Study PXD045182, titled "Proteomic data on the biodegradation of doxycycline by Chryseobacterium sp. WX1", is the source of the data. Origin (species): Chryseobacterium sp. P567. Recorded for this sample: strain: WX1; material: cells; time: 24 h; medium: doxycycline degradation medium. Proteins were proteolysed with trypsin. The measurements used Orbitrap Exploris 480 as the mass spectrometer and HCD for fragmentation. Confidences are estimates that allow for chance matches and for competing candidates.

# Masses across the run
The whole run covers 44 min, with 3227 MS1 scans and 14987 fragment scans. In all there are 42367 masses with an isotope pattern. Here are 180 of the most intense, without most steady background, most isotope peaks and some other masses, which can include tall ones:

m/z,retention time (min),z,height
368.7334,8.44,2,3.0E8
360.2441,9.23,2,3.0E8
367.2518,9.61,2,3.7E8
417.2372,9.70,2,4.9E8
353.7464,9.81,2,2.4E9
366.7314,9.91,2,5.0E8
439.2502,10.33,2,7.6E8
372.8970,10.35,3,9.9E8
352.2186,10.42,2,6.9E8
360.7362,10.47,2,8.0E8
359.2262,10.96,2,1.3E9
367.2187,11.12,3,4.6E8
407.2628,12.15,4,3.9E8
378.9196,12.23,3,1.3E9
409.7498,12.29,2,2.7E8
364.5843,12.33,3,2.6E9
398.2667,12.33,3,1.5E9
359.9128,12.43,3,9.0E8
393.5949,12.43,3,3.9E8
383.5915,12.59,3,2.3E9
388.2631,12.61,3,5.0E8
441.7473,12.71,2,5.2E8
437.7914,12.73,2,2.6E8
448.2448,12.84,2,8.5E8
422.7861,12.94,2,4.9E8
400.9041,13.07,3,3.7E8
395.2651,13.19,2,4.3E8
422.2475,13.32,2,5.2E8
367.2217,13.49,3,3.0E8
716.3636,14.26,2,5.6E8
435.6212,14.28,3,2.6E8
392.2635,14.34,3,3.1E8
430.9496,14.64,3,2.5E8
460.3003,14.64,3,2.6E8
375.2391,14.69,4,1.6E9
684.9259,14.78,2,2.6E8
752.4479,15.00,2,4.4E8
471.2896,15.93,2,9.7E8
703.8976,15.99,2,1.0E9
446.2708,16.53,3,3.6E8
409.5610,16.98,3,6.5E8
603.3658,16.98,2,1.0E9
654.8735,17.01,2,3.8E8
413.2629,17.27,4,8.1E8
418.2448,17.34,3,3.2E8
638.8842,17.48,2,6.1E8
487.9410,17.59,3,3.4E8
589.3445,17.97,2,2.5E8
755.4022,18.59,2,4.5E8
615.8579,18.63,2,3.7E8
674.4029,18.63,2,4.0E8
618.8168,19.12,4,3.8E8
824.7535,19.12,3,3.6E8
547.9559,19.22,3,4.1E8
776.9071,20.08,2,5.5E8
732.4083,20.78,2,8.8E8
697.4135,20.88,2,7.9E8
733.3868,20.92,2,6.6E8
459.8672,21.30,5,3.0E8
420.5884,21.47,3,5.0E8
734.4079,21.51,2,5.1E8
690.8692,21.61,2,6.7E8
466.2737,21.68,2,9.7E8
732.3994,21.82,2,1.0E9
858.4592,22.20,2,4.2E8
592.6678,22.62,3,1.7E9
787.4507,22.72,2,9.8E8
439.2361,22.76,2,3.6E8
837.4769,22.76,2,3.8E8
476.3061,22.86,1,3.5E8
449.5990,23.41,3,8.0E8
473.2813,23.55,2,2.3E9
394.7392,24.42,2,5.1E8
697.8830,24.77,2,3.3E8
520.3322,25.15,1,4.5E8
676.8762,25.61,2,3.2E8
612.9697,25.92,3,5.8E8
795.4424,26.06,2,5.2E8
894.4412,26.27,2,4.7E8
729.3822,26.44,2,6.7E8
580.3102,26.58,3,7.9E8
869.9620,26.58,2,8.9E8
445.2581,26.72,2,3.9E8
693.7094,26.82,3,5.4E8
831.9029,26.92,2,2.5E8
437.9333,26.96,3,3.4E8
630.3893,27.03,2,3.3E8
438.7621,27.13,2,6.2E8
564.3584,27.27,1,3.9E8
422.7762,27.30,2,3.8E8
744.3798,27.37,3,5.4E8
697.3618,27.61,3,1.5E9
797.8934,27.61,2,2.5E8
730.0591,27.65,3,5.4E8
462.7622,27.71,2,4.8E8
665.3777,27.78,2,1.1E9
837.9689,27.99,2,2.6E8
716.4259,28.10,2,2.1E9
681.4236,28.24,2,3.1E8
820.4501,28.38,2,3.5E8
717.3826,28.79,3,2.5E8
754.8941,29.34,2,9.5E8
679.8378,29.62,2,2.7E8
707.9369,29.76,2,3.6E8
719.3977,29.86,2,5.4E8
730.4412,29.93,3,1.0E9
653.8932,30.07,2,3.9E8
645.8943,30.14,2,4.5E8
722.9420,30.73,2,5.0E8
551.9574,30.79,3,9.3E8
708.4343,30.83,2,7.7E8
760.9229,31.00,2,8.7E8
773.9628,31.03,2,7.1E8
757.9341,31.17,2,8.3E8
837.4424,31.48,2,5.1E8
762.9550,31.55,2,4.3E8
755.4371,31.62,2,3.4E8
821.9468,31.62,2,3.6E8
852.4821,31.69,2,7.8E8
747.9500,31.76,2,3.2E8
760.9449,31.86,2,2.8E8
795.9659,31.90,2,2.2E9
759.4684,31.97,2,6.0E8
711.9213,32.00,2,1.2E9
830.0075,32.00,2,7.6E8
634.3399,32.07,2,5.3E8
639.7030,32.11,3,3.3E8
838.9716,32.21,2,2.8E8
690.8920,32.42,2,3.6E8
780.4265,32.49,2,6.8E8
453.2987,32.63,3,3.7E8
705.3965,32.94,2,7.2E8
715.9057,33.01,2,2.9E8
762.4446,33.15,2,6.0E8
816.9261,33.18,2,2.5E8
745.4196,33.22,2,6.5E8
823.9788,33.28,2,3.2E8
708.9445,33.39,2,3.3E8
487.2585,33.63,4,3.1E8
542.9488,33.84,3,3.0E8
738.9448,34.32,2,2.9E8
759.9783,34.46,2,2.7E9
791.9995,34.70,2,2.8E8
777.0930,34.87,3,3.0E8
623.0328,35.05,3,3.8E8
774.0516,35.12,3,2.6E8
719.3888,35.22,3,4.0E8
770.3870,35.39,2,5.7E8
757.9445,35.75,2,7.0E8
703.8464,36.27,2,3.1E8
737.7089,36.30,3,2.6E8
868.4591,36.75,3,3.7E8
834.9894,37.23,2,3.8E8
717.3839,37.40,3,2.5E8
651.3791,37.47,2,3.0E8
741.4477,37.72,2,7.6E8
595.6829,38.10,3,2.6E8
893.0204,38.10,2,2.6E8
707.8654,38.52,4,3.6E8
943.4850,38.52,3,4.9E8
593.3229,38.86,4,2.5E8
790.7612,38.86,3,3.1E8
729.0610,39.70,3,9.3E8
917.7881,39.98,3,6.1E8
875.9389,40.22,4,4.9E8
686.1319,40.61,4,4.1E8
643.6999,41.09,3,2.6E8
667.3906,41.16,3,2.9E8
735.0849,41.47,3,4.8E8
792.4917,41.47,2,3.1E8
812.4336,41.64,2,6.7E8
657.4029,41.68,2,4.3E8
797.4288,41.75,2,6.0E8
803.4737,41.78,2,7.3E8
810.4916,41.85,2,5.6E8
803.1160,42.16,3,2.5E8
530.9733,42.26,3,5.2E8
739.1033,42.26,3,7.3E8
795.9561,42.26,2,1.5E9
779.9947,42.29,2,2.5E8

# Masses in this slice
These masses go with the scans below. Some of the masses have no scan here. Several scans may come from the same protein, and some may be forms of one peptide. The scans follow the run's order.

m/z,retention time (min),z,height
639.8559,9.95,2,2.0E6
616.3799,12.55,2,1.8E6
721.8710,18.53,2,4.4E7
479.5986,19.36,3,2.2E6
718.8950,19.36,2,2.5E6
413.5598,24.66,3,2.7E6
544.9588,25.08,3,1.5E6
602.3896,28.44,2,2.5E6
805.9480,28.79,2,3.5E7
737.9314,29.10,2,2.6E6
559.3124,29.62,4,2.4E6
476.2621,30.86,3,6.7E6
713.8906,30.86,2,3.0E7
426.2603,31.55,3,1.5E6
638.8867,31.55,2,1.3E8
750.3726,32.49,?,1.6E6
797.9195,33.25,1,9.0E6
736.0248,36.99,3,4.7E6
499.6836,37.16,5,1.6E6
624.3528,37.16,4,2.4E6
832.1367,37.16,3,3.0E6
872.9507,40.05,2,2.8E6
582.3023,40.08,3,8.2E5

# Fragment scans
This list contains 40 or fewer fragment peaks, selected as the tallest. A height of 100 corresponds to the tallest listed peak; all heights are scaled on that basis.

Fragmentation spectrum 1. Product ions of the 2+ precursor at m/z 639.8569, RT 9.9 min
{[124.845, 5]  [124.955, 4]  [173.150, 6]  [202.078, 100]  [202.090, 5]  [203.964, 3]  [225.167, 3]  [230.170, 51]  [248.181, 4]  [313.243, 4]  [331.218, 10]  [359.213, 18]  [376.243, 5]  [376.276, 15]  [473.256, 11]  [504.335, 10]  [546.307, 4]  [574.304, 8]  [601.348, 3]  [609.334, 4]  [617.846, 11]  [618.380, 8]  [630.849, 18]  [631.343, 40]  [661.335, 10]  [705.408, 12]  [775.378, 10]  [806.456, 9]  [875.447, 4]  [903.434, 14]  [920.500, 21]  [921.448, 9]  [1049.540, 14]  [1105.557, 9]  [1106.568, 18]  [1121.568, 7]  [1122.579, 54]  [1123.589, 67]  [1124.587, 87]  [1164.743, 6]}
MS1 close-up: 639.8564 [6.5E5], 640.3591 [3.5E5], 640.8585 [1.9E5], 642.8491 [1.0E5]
Peak assignments:
y1 +K(+229.16): 376.276
y2 +Q: 504.335
y3 +N: 618.380
y4 +S: 705.408
y5 +T: 806.456
y6 +N: 920.500
b1 +(+229.16)-E: 359.213
b2 +N: 473.256
b3 +T: 574.304
b4 +S: 661.335
b5 +N: 775.378
b6 +Q: 903.434
y3-17: 601.348
a1: 331.218
a3: 546.307
a6: 875.447
precursor-18^2: 630.849
precursor-17^2: 631.343
whole tag: 230.170
Best match: (+229.16)-ENTSNQK(+229.16)
Chance of being right: 99%

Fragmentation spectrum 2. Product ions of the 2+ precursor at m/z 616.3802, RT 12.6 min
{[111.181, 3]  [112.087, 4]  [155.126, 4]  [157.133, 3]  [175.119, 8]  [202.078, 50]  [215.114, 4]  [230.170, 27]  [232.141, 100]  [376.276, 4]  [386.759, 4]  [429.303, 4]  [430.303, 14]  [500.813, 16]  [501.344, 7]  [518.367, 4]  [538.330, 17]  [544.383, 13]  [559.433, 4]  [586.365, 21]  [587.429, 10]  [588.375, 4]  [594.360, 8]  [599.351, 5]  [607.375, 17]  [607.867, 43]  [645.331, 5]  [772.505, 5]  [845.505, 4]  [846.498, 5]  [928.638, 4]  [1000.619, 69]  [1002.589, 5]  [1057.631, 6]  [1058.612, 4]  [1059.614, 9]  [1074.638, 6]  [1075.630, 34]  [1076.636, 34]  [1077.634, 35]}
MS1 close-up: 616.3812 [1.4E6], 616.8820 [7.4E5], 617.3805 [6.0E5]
Peak assignments:
y1 +R: 175.119
y2 +G: 232.141
y6: 645.331
b1 +(+229.16)-K(+229.16): 587.429
b3 +GQ: 772.505
b5 +ID: 1000.619
b5^2: 500.813
b6 +G: 1057.631
y2-17: 215.114
a1: 559.433
precursor-18^2: 607.375
precursor-17^2: 607.867
immonium R-17: 112.087
whole tag: 230.170
Best match: (+229.16)-K(+229.16)GQIDGR
Chance of being right: 90%

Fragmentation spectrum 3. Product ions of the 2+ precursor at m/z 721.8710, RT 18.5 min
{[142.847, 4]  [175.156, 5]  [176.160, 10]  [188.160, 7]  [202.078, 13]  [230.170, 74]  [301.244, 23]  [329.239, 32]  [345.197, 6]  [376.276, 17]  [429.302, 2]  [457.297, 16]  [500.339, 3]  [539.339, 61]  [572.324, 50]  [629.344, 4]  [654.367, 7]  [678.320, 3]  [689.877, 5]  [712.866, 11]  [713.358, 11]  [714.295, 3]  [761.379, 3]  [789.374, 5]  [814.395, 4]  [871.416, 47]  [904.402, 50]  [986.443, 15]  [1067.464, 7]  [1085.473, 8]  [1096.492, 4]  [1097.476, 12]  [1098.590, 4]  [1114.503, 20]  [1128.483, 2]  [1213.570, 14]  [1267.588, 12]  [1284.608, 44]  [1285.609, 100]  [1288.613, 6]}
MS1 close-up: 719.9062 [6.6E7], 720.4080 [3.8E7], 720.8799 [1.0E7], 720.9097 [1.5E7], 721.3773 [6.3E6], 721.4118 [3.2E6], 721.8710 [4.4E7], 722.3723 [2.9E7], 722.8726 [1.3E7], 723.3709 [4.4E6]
Peak assignments:
y1 +K(+229.16): 376.276
y2 +Y: 539.339
y3 +D: 654.367
y4 +C(+57.02): 814.395
y5 +G: 871.416
y6 +D: 986.443
y7 +Q: 1114.503
b1 +(+229.16)-V: 329.239
b2 +Q: 457.297
b3 +D: 572.324
b4 +G: 629.344
b5 +C(+57.02): 789.374
b6 +D: 904.402
b7 +Y: 1067.464
y7-18: 1096.492
y7-17: 1097.476
a1: 301.244
a2: 429.302
a5: 761.379
precursor-18^2: 712.866
precursor-17^2: 713.358
whole tag: 230.170
Best match: (+229.16)-VQDGC(+57.02)DYK(+229.16)
Chance of being right: 99%

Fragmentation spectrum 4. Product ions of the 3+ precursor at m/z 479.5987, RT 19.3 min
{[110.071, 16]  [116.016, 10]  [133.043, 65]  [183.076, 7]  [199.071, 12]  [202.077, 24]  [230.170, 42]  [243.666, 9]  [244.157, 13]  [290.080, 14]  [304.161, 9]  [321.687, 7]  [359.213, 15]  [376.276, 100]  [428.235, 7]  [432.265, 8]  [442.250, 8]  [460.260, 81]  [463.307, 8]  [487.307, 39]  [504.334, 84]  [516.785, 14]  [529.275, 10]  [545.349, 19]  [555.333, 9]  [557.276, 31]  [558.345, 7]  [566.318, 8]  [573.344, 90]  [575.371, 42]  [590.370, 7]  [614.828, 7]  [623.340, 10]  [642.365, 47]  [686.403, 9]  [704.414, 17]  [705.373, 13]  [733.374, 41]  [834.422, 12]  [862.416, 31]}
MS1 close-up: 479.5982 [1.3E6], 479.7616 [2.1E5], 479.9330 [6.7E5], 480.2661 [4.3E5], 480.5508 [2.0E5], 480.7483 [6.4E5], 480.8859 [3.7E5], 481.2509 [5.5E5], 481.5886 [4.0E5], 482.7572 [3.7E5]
Peak assignments:
y1 +K(+229.16): 376.276
y2 +Q: 504.334
y3 +A: 575.371
y4 +E: 704.414
b1 +(+229.16)-E: 359.213
b2 +T: 460.260
b3 +L: 573.344
b4 +C(+57.02): 733.374
b5 +E: 862.416
y2-17: 487.307
y2-17^2: 244.157
y3-17: 558.345
y4-18: 686.403
b2-18: 442.250
b3-18: 555.333
a2: 432.265
a3: 545.349
a5: 834.422
int(C(+57.02)E): 290.080
immonium C(cam): 133.043
whole tag: 230.170
Best match: (+229.16)-ETLC(+57.02)EAQK(+229.16)
Chance of being right: 99%

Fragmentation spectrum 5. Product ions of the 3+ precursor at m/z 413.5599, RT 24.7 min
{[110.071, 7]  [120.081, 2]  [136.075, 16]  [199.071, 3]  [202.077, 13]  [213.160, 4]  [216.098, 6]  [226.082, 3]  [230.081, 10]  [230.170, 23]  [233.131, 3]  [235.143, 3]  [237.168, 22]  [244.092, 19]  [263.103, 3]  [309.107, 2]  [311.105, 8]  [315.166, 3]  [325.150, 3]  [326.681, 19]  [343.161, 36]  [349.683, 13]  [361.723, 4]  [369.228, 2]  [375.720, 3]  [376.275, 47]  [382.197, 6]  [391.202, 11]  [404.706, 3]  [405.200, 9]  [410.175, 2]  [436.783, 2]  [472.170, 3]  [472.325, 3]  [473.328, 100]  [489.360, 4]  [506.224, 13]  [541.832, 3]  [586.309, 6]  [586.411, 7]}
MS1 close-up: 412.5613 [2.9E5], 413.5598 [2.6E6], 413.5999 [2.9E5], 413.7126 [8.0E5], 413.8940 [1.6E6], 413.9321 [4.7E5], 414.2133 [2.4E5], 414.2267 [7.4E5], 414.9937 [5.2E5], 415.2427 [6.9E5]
Peak assignments:
y1 +K(+229.16): 376.275
y2 +P: 473.328
y2^2: 237.168
y3 +L: 586.411
b2 +NE: 244.092
b3 +V: 343.161
b4 +Y: 506.224
b2-18: 226.082
b3-18: 325.150
a2: 216.098
a3: 315.166
int(YM(+15.99)): 311.105
int(VYM(+15.99)): 410.175
immonium Y: 136.075
whole tag: 230.170
Best match: NEVYM(+15.99)LPK(+229.16)
Chance of being right: 99%

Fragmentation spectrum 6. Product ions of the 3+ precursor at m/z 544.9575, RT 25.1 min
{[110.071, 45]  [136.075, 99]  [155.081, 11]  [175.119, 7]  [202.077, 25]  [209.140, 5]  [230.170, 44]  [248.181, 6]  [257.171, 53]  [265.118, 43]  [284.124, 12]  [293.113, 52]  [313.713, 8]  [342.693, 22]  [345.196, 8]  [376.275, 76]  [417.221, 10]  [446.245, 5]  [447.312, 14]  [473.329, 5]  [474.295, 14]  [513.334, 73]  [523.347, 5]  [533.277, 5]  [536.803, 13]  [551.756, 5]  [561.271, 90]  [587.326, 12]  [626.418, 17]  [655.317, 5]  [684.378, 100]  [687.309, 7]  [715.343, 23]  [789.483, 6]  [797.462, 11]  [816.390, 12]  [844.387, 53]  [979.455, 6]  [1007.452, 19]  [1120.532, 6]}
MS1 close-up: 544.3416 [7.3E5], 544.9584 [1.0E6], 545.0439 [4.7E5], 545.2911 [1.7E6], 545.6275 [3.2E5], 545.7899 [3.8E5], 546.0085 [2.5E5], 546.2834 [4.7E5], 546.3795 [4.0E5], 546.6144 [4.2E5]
Peak assignments:
y1 +K(+229.16): 376.275
y2 +H: 513.334
y2^2: 257.171
y3 +L: 626.418
y3^2: 313.713
y4 +Y: 789.483
y7^2 +PGE: 536.803
b1 +(+229.16)-N(+0.98): 345.196
b2 +T: 446.245
b3 +D: 561.271
b5 +PG: 715.343
b6 +E: 844.387
b7 +Y: 1007.452
b8 +L: 1120.532
a3: 533.277
a6: 816.390
a7: 979.455
int(PG): 155.081
int(EY-28): 265.118
int(PGE): 284.124
int(EY): 293.113
immonium H: 110.071
immonium Y: 136.075
whole tag: 230.170
Best match: (+229.16)-N(+0.98)TDPGEYLHK(+229.16)
Chance of being right: 99%

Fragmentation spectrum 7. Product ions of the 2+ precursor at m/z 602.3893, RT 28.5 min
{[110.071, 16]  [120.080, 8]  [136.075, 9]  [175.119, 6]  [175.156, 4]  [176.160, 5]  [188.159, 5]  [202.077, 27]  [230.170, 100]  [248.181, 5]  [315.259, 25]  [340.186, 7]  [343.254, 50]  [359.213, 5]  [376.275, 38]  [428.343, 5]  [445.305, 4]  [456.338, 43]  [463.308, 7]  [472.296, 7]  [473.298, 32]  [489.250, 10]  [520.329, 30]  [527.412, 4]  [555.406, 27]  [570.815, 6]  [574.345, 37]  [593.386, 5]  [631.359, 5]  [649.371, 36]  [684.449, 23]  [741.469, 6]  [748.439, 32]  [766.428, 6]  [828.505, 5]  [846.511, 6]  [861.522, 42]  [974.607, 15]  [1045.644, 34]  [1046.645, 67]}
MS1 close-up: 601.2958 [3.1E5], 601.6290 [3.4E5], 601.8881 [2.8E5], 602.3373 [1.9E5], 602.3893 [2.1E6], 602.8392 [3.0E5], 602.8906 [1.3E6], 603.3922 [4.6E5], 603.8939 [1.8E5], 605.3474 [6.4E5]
Peak assignments:
y1 +K(+229.16): 376.275
y2 +S: 463.308
y3 +G: 520.329
y4 +E: 649.371
y5 +V: 748.439
y6 +L: 861.522
b1 +(+229.16)-L: 343.254
b2 +L: 456.338
b3 +V: 555.406
b4 +E: 684.449
b5 +G: 741.469
b6 +S: 828.505
y4-18: 631.359
a1: 315.259
a2: 428.343
a3: 527.412
precursor-18^2: 593.386
whole tag: 230.170
Best match: (+229.16)-LLVEGSK(+229.16)
Chance of being right: 50%
Also possible: (+229.16)-LIVEGSK(+229.16) (50%)
The I/L forms fit the peaks equally well.

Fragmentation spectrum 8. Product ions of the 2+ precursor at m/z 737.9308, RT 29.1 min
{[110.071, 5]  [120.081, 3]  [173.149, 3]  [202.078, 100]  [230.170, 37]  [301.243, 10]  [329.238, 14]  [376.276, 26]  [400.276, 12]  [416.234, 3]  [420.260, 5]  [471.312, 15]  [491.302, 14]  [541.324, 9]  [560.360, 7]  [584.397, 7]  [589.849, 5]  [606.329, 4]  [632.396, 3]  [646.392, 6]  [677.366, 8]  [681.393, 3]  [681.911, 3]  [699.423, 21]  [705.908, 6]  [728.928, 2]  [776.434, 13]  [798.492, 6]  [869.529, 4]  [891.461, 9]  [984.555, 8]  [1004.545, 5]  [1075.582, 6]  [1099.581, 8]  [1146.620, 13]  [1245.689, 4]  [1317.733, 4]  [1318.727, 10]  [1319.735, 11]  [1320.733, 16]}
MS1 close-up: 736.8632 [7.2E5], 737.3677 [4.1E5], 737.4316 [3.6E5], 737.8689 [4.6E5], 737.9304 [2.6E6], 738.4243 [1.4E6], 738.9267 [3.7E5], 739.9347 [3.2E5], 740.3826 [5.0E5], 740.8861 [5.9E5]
Peak assignments:
y1 +K(+229.16): 376.276
y2 +D: 491.302
y3 +D: 606.329
y4 +A: 677.366
y5 +V: 776.434
y6 +D: 891.461
y7 +I: 1004.545
y8 +A: 1075.582
y9 +A: 1146.620
b1 +(+229.16)-V: 329.238
b2 +A: 400.276
b3 +A: 471.312
b4 +I: 584.397
b5 +D: 699.423
b6 +V: 798.492
b7 +A: 869.529
b8 +D: 984.555
b9 +D: 1099.581
a1: 301.243
precursor-18^2: 728.928
whole tag: 230.170
Best match: (+229.16)-VAAIDVADDK(+229.16)
Chance of being right: 99%

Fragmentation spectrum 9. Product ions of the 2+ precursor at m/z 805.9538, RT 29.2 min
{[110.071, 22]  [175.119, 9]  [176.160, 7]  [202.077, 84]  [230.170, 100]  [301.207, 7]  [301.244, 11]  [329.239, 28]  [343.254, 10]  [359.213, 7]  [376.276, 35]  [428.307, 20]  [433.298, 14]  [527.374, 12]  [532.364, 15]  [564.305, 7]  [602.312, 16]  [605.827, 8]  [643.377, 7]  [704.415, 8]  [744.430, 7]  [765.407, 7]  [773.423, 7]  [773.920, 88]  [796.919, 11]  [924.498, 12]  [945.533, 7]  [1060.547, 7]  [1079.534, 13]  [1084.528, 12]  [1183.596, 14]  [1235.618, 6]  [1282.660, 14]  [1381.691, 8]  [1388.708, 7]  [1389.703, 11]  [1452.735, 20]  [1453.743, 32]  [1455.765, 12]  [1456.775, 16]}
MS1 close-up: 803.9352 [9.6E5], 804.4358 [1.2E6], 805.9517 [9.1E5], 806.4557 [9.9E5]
Peak assignments:
y1 +K(+229.16): 376.276
y2 +G: 433.298
y3 +V: 532.364
y5 +GD: 704.415
y7 +GY: 924.498
y8 +C(+57.02): 1084.528
y9 +V: 1183.596
y10 +V: 1282.660
b1 +(+229.16)-V: 329.239
b2 +V: 428.307
b3 +V: 527.374
b5 +C(+57.02)G: 744.430
b8 +YGD: 1079.534
b10 +VG: 1235.618
a1: 301.244
whole tag: 230.170
Best match: (+229.16)-VVVC(+57.02)GYGDVGK(+229.16)
Chance of being right: 99%

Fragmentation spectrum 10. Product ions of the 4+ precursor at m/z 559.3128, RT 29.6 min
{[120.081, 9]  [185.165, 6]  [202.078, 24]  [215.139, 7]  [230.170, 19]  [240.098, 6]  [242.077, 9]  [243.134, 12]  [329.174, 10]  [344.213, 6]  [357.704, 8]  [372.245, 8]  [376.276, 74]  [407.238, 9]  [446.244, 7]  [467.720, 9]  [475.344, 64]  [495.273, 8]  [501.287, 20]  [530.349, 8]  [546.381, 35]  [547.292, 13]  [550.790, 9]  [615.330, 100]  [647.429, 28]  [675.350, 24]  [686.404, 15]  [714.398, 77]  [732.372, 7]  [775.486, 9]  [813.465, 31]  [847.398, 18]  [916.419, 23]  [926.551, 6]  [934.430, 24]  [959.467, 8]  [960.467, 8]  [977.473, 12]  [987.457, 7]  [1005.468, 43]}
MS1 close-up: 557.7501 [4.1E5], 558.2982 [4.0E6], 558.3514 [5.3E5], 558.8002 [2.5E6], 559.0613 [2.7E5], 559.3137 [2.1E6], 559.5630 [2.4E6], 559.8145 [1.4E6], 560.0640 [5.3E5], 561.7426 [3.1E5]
Peak assignments:
y1 +K(+229.16): 376.276
y2 +V: 475.344
y3 +A: 546.381
y4 +T: 647.429
y5 +Q: 775.486
b2 +(+229.16)-AA: 372.245
b3 +E: 501.287
b4 +N: 615.330
b5 +V: 714.398
b6 +V: 813.465
b7 +L: 926.551
a5: 686.404
int(LE-28): 215.139
int(LE): 243.134
whole tag: 230.170
Best match: (+229.16)-AAENVVLETSSEQTAVK(+229.16)
Chance of being right: 99%

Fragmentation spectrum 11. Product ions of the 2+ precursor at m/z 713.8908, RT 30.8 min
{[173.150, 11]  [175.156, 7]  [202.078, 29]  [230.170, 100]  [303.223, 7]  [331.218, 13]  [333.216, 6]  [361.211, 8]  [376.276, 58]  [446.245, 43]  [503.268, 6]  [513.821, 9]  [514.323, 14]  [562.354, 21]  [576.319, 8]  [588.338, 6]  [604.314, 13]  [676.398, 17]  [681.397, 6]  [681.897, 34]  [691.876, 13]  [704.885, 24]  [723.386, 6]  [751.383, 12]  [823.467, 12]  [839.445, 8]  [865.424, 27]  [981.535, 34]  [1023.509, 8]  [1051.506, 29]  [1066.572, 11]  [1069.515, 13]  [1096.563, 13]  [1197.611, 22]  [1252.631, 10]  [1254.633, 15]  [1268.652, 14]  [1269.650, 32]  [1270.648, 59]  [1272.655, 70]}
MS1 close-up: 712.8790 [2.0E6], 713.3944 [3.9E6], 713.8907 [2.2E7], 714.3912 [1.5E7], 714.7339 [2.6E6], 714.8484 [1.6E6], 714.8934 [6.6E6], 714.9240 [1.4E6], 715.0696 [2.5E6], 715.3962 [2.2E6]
Peak assignments:
y1 +K(+229.16): 376.276
y2 +W: 562.354
y3 +N: 676.398
y4 +F: 823.467
y6 +GT: 981.535
y7 +D: 1096.563
b1 +(+229.16)-T: 331.218
b2 +D: 446.245
b3 +G: 503.268
b4 +T: 604.314
b5 +F: 751.383
b6 +N: 865.424
b7 +W: 1051.506
a1: 303.223
a4: 576.319
a5: 723.386
a7: 1023.509
precursor-18^2: 704.885
whole tag: 230.170
Best match: (+229.16)-TDGTFNWK(+229.16)
Chance of being right: 99%

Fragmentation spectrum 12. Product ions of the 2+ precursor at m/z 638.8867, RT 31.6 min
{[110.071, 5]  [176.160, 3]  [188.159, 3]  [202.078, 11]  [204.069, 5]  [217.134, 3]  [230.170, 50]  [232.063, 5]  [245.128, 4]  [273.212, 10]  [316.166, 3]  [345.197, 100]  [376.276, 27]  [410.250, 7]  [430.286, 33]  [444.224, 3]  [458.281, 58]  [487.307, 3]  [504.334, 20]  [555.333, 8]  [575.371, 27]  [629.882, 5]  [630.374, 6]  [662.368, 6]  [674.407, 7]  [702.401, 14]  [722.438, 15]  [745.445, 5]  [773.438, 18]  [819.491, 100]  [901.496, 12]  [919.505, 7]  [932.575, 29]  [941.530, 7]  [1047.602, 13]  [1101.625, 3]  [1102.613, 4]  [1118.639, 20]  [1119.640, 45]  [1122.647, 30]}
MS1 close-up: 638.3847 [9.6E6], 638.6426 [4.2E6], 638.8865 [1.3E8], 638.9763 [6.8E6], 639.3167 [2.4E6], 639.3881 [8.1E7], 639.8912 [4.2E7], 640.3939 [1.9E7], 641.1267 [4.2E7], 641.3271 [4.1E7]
Peak assignments:
y1 +K(+229.16): 376.276
y2 +Q: 504.334
y3 +A: 575.371
y4 +F: 722.438
y5 +P: 819.491
y5^2: 410.250
y6 +L: 932.575
b1 +(+229.16)-D: 345.197
b2 +L: 458.281
b3 +P: 555.333
b4 +F: 702.401
b5 +A: 773.438
b6 +Q: 901.496
y2-17: 487.307
a2: 430.286
a4: 674.407
a5: 745.445
precursor-18^2: 629.882
precursor-17^2: 630.374
int(PF-28): 217.134
int(PF): 245.128
int(PFA): 316.166
int(PFAQ): 444.224
whole tag: 230.170
Best match: (+229.16)-DLPFAQK(+229.16)
Chance of being right: 99%

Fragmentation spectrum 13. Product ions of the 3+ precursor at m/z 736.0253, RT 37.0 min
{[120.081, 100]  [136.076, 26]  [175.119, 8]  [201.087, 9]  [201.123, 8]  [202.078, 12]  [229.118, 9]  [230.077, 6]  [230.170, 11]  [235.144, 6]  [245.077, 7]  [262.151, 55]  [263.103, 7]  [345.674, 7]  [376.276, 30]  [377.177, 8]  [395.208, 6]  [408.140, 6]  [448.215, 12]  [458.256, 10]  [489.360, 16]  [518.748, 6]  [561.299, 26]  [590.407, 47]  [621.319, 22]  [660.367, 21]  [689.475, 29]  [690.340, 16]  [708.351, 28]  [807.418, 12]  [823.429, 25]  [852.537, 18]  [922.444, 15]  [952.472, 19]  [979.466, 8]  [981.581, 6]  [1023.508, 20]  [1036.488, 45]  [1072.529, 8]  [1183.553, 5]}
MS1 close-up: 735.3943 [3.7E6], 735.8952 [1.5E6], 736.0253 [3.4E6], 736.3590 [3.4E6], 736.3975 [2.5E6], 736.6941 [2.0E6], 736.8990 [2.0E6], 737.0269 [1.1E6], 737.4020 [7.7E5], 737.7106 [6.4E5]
Peak assignments:
y1 +R: 175.119
y2 +S: 262.151
y3 +D: 377.177
y4 +A: 448.215
y5 +I: 561.299
y6 +V: 660.367
y7 +Y: 823.429
y8 +E: 952.472
y9 +A: 1023.508
b3 +(+229.16)-NGG: 458.256
b4 +Y: 621.319
b5 +S: 708.351
b6 +V: 807.418
b7 +D: 922.444
b8 +G: 979.466
b9 +G: 1036.488
b10 +F: 1183.553
b5-18: 690.340
int(AE): 201.087
int(DGG): 230.077
immonium F: 120.081
immonium Y: 136.076
whole tag: 230.170
Best match: (+229.16)-NGGYSVDGGFAEYVIADSR
Chance of being right: 99%

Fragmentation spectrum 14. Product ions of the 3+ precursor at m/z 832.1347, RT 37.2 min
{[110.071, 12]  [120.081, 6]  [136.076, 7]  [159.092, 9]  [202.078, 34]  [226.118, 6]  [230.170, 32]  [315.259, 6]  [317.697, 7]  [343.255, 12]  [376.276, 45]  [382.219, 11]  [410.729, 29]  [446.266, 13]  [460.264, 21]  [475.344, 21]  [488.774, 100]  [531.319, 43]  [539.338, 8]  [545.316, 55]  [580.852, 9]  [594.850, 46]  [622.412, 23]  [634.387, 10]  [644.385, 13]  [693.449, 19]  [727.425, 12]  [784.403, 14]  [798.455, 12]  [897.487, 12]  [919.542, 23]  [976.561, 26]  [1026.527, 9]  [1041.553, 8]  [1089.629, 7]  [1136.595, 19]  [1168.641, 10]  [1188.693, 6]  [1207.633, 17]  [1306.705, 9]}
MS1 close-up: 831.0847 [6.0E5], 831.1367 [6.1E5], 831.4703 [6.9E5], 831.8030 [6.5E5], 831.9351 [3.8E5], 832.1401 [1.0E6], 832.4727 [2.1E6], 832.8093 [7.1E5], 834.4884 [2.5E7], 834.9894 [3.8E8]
Peak assignments:
y1 +K(+229.16): 376.276
y2 +V: 475.344
y3 +F: 622.412
y4 +A: 693.449
y6 +PE: 919.542
y7 +G: 976.561
y8 +C(+57.02): 1136.595
y9 +A: 1207.633
y10 +V: 1306.705
b1 +(+229.16)-I: 343.255
b4 +PGH: 634.387
b4^2: 317.697
b5^2 +E: 382.219
b6^2 +G: 410.729
b7^2 +V: 460.264
b8^2 +G: 488.774
b9 +I: 1089.629
b9^2: 545.316
b10 +V: 1188.693
b10^2: 594.850
b11^2 +V: 644.385
a1: 315.259
immonium H: 110.071
immonium F: 120.081
whole tag: 230.170
Best match: (+229.16)-IPGHEGVGIVVAC(+57.02)GPEAFVK(+229.16)
Chance of being right: 99%

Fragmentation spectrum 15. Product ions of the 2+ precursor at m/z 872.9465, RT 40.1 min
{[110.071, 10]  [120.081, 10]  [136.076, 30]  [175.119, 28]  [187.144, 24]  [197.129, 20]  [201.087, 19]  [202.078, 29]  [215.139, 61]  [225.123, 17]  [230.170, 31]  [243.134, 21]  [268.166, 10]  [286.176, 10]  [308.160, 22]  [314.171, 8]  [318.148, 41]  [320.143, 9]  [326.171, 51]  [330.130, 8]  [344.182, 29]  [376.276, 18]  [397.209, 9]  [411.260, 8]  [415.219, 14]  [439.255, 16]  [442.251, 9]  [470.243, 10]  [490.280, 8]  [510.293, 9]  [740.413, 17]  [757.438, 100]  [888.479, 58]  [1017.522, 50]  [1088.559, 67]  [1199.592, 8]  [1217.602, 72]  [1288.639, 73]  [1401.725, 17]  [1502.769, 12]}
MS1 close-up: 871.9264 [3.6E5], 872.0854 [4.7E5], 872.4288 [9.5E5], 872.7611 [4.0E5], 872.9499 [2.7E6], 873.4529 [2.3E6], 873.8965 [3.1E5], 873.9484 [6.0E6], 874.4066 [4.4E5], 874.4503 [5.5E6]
Peak assignments:
y1 +R: 175.119
y4 +MAI: 490.280
y7 +PGL: 757.438
y8 +M: 888.479
y9 +E: 1017.522
y10 +A: 1088.559
y11 +E: 1217.602
y12 +A: 1288.639
y13 +L: 1401.725
y14 +T: 1502.769
b2 +EI: 243.134
b3 +T: 344.182
y7-17: 740.413
y11-18: 1199.592
b2-18: 225.123
b3-18: 326.171
b4-18: 439.255
b5-18: 510.293
a2: 215.139
int(AE): 201.087
int(PGL): 268.166
int(TLA): 286.176
int(LAE): 314.171
int(EAE): 330.130
int(TLAE): 415.219
int(PGLMA): 470.243
Best match: EITLAEAEMPGLMAIR
Chance of being right: 90%

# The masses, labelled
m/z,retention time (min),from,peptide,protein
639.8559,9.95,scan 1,(+229.16)-ENTSNQK(+229.16),Serine protease (A0A411DPC0)
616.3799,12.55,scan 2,(+229.16)-K(+229.16)GQIDGR,adhP
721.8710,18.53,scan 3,(+229.16)-VQDGC(+57.02)DYK(+229.16),mtaB
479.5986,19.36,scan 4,(+229.16)-ETLC(+57.02)EAQK(+229.16),adhP
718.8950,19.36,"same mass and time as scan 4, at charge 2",(+229.16)-ETLC(+57.02)EAQK(+229.16),adhP
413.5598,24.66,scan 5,NEVYM(+15.99)LPK(+229.16),ahcY
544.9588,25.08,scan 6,(+229.16)-N(+0.98)TDPGEYLHK(+229.16),adhP
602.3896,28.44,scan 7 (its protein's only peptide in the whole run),(+229.16)-LLVEGSK(+229.16) (I or L uncertain),queG (rests on one peptide)
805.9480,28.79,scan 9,(+229.16)-VVVC(+57.02)GYGDVGK(+229.16),ahcY
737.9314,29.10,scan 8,(+229.16)-VAAIDVADDK(+229.16),adhP
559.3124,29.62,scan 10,(+229.16)-AAENVVLETSSEQTAVK(+229.16),Serine protease (A0A411DPC0)
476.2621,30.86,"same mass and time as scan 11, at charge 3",(+229.16)-TDGTFNWK(+229.16),Serine protease (A0A411DPC0)
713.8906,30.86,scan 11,(+229.16)-TDGTFNWK(+229.16),Serine protease (A0A411DPC0)
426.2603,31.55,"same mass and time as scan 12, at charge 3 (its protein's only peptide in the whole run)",(+229.16)-DLPFAQK(+229.16),Thiol peroxidase (A0A411DU13) (rests on one peptide)
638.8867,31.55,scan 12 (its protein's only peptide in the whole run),(+229.16)-DLPFAQK(+229.16),Thiol peroxidase (A0A411DU13) (rests on one peptide)
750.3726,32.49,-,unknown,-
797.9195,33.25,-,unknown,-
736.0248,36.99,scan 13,(+229.16)-NGGYSVDGGFAEYVIADSR,adhP
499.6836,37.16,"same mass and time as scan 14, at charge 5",(+229.16)-IPGHEGVGIVVAC(+57.02)GPEAFVK(+229.16),adhP
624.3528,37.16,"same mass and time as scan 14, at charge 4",(+229.16)-IPGHEGVGIVVAC(+57.02)GPEAFVK(+229.16),adhP
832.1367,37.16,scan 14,(+229.16)-IPGHEGVGIVVAC(+57.02)GPEAFVK(+229.16),adhP
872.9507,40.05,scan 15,EITLAEAEMPGLMAIR,ahcY
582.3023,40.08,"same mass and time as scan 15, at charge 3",EITLAEAEMPGLMAIR,ahcY

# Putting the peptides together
- Scans 1, 10 and 11: 3 peptides of Serine protease (EU348_13895, A0A411DPC0, Chryseobacterium indologenes). These scans cover residues 52-59, 300-316 and 391-397 of its 493 residues.
- Scans 2, 4, 6, 8, 13 and 14: 6 peptides of alcohol dehydrogenase (adhP, A0A411DJ47, Chryseobacterium indologenes). These scans cover residues 63-82, 107-133, 195-204, 221-230 and 329-335 of its 344 residues.
- Scans 5, 9 and 15: 3 peptides of Adenosylhomocysteinase (ahcY, A0A411DIU6, Chryseobacterium indologenes). These scans cover residues 24-39, 221-231 and 386-393 of its 437 residues.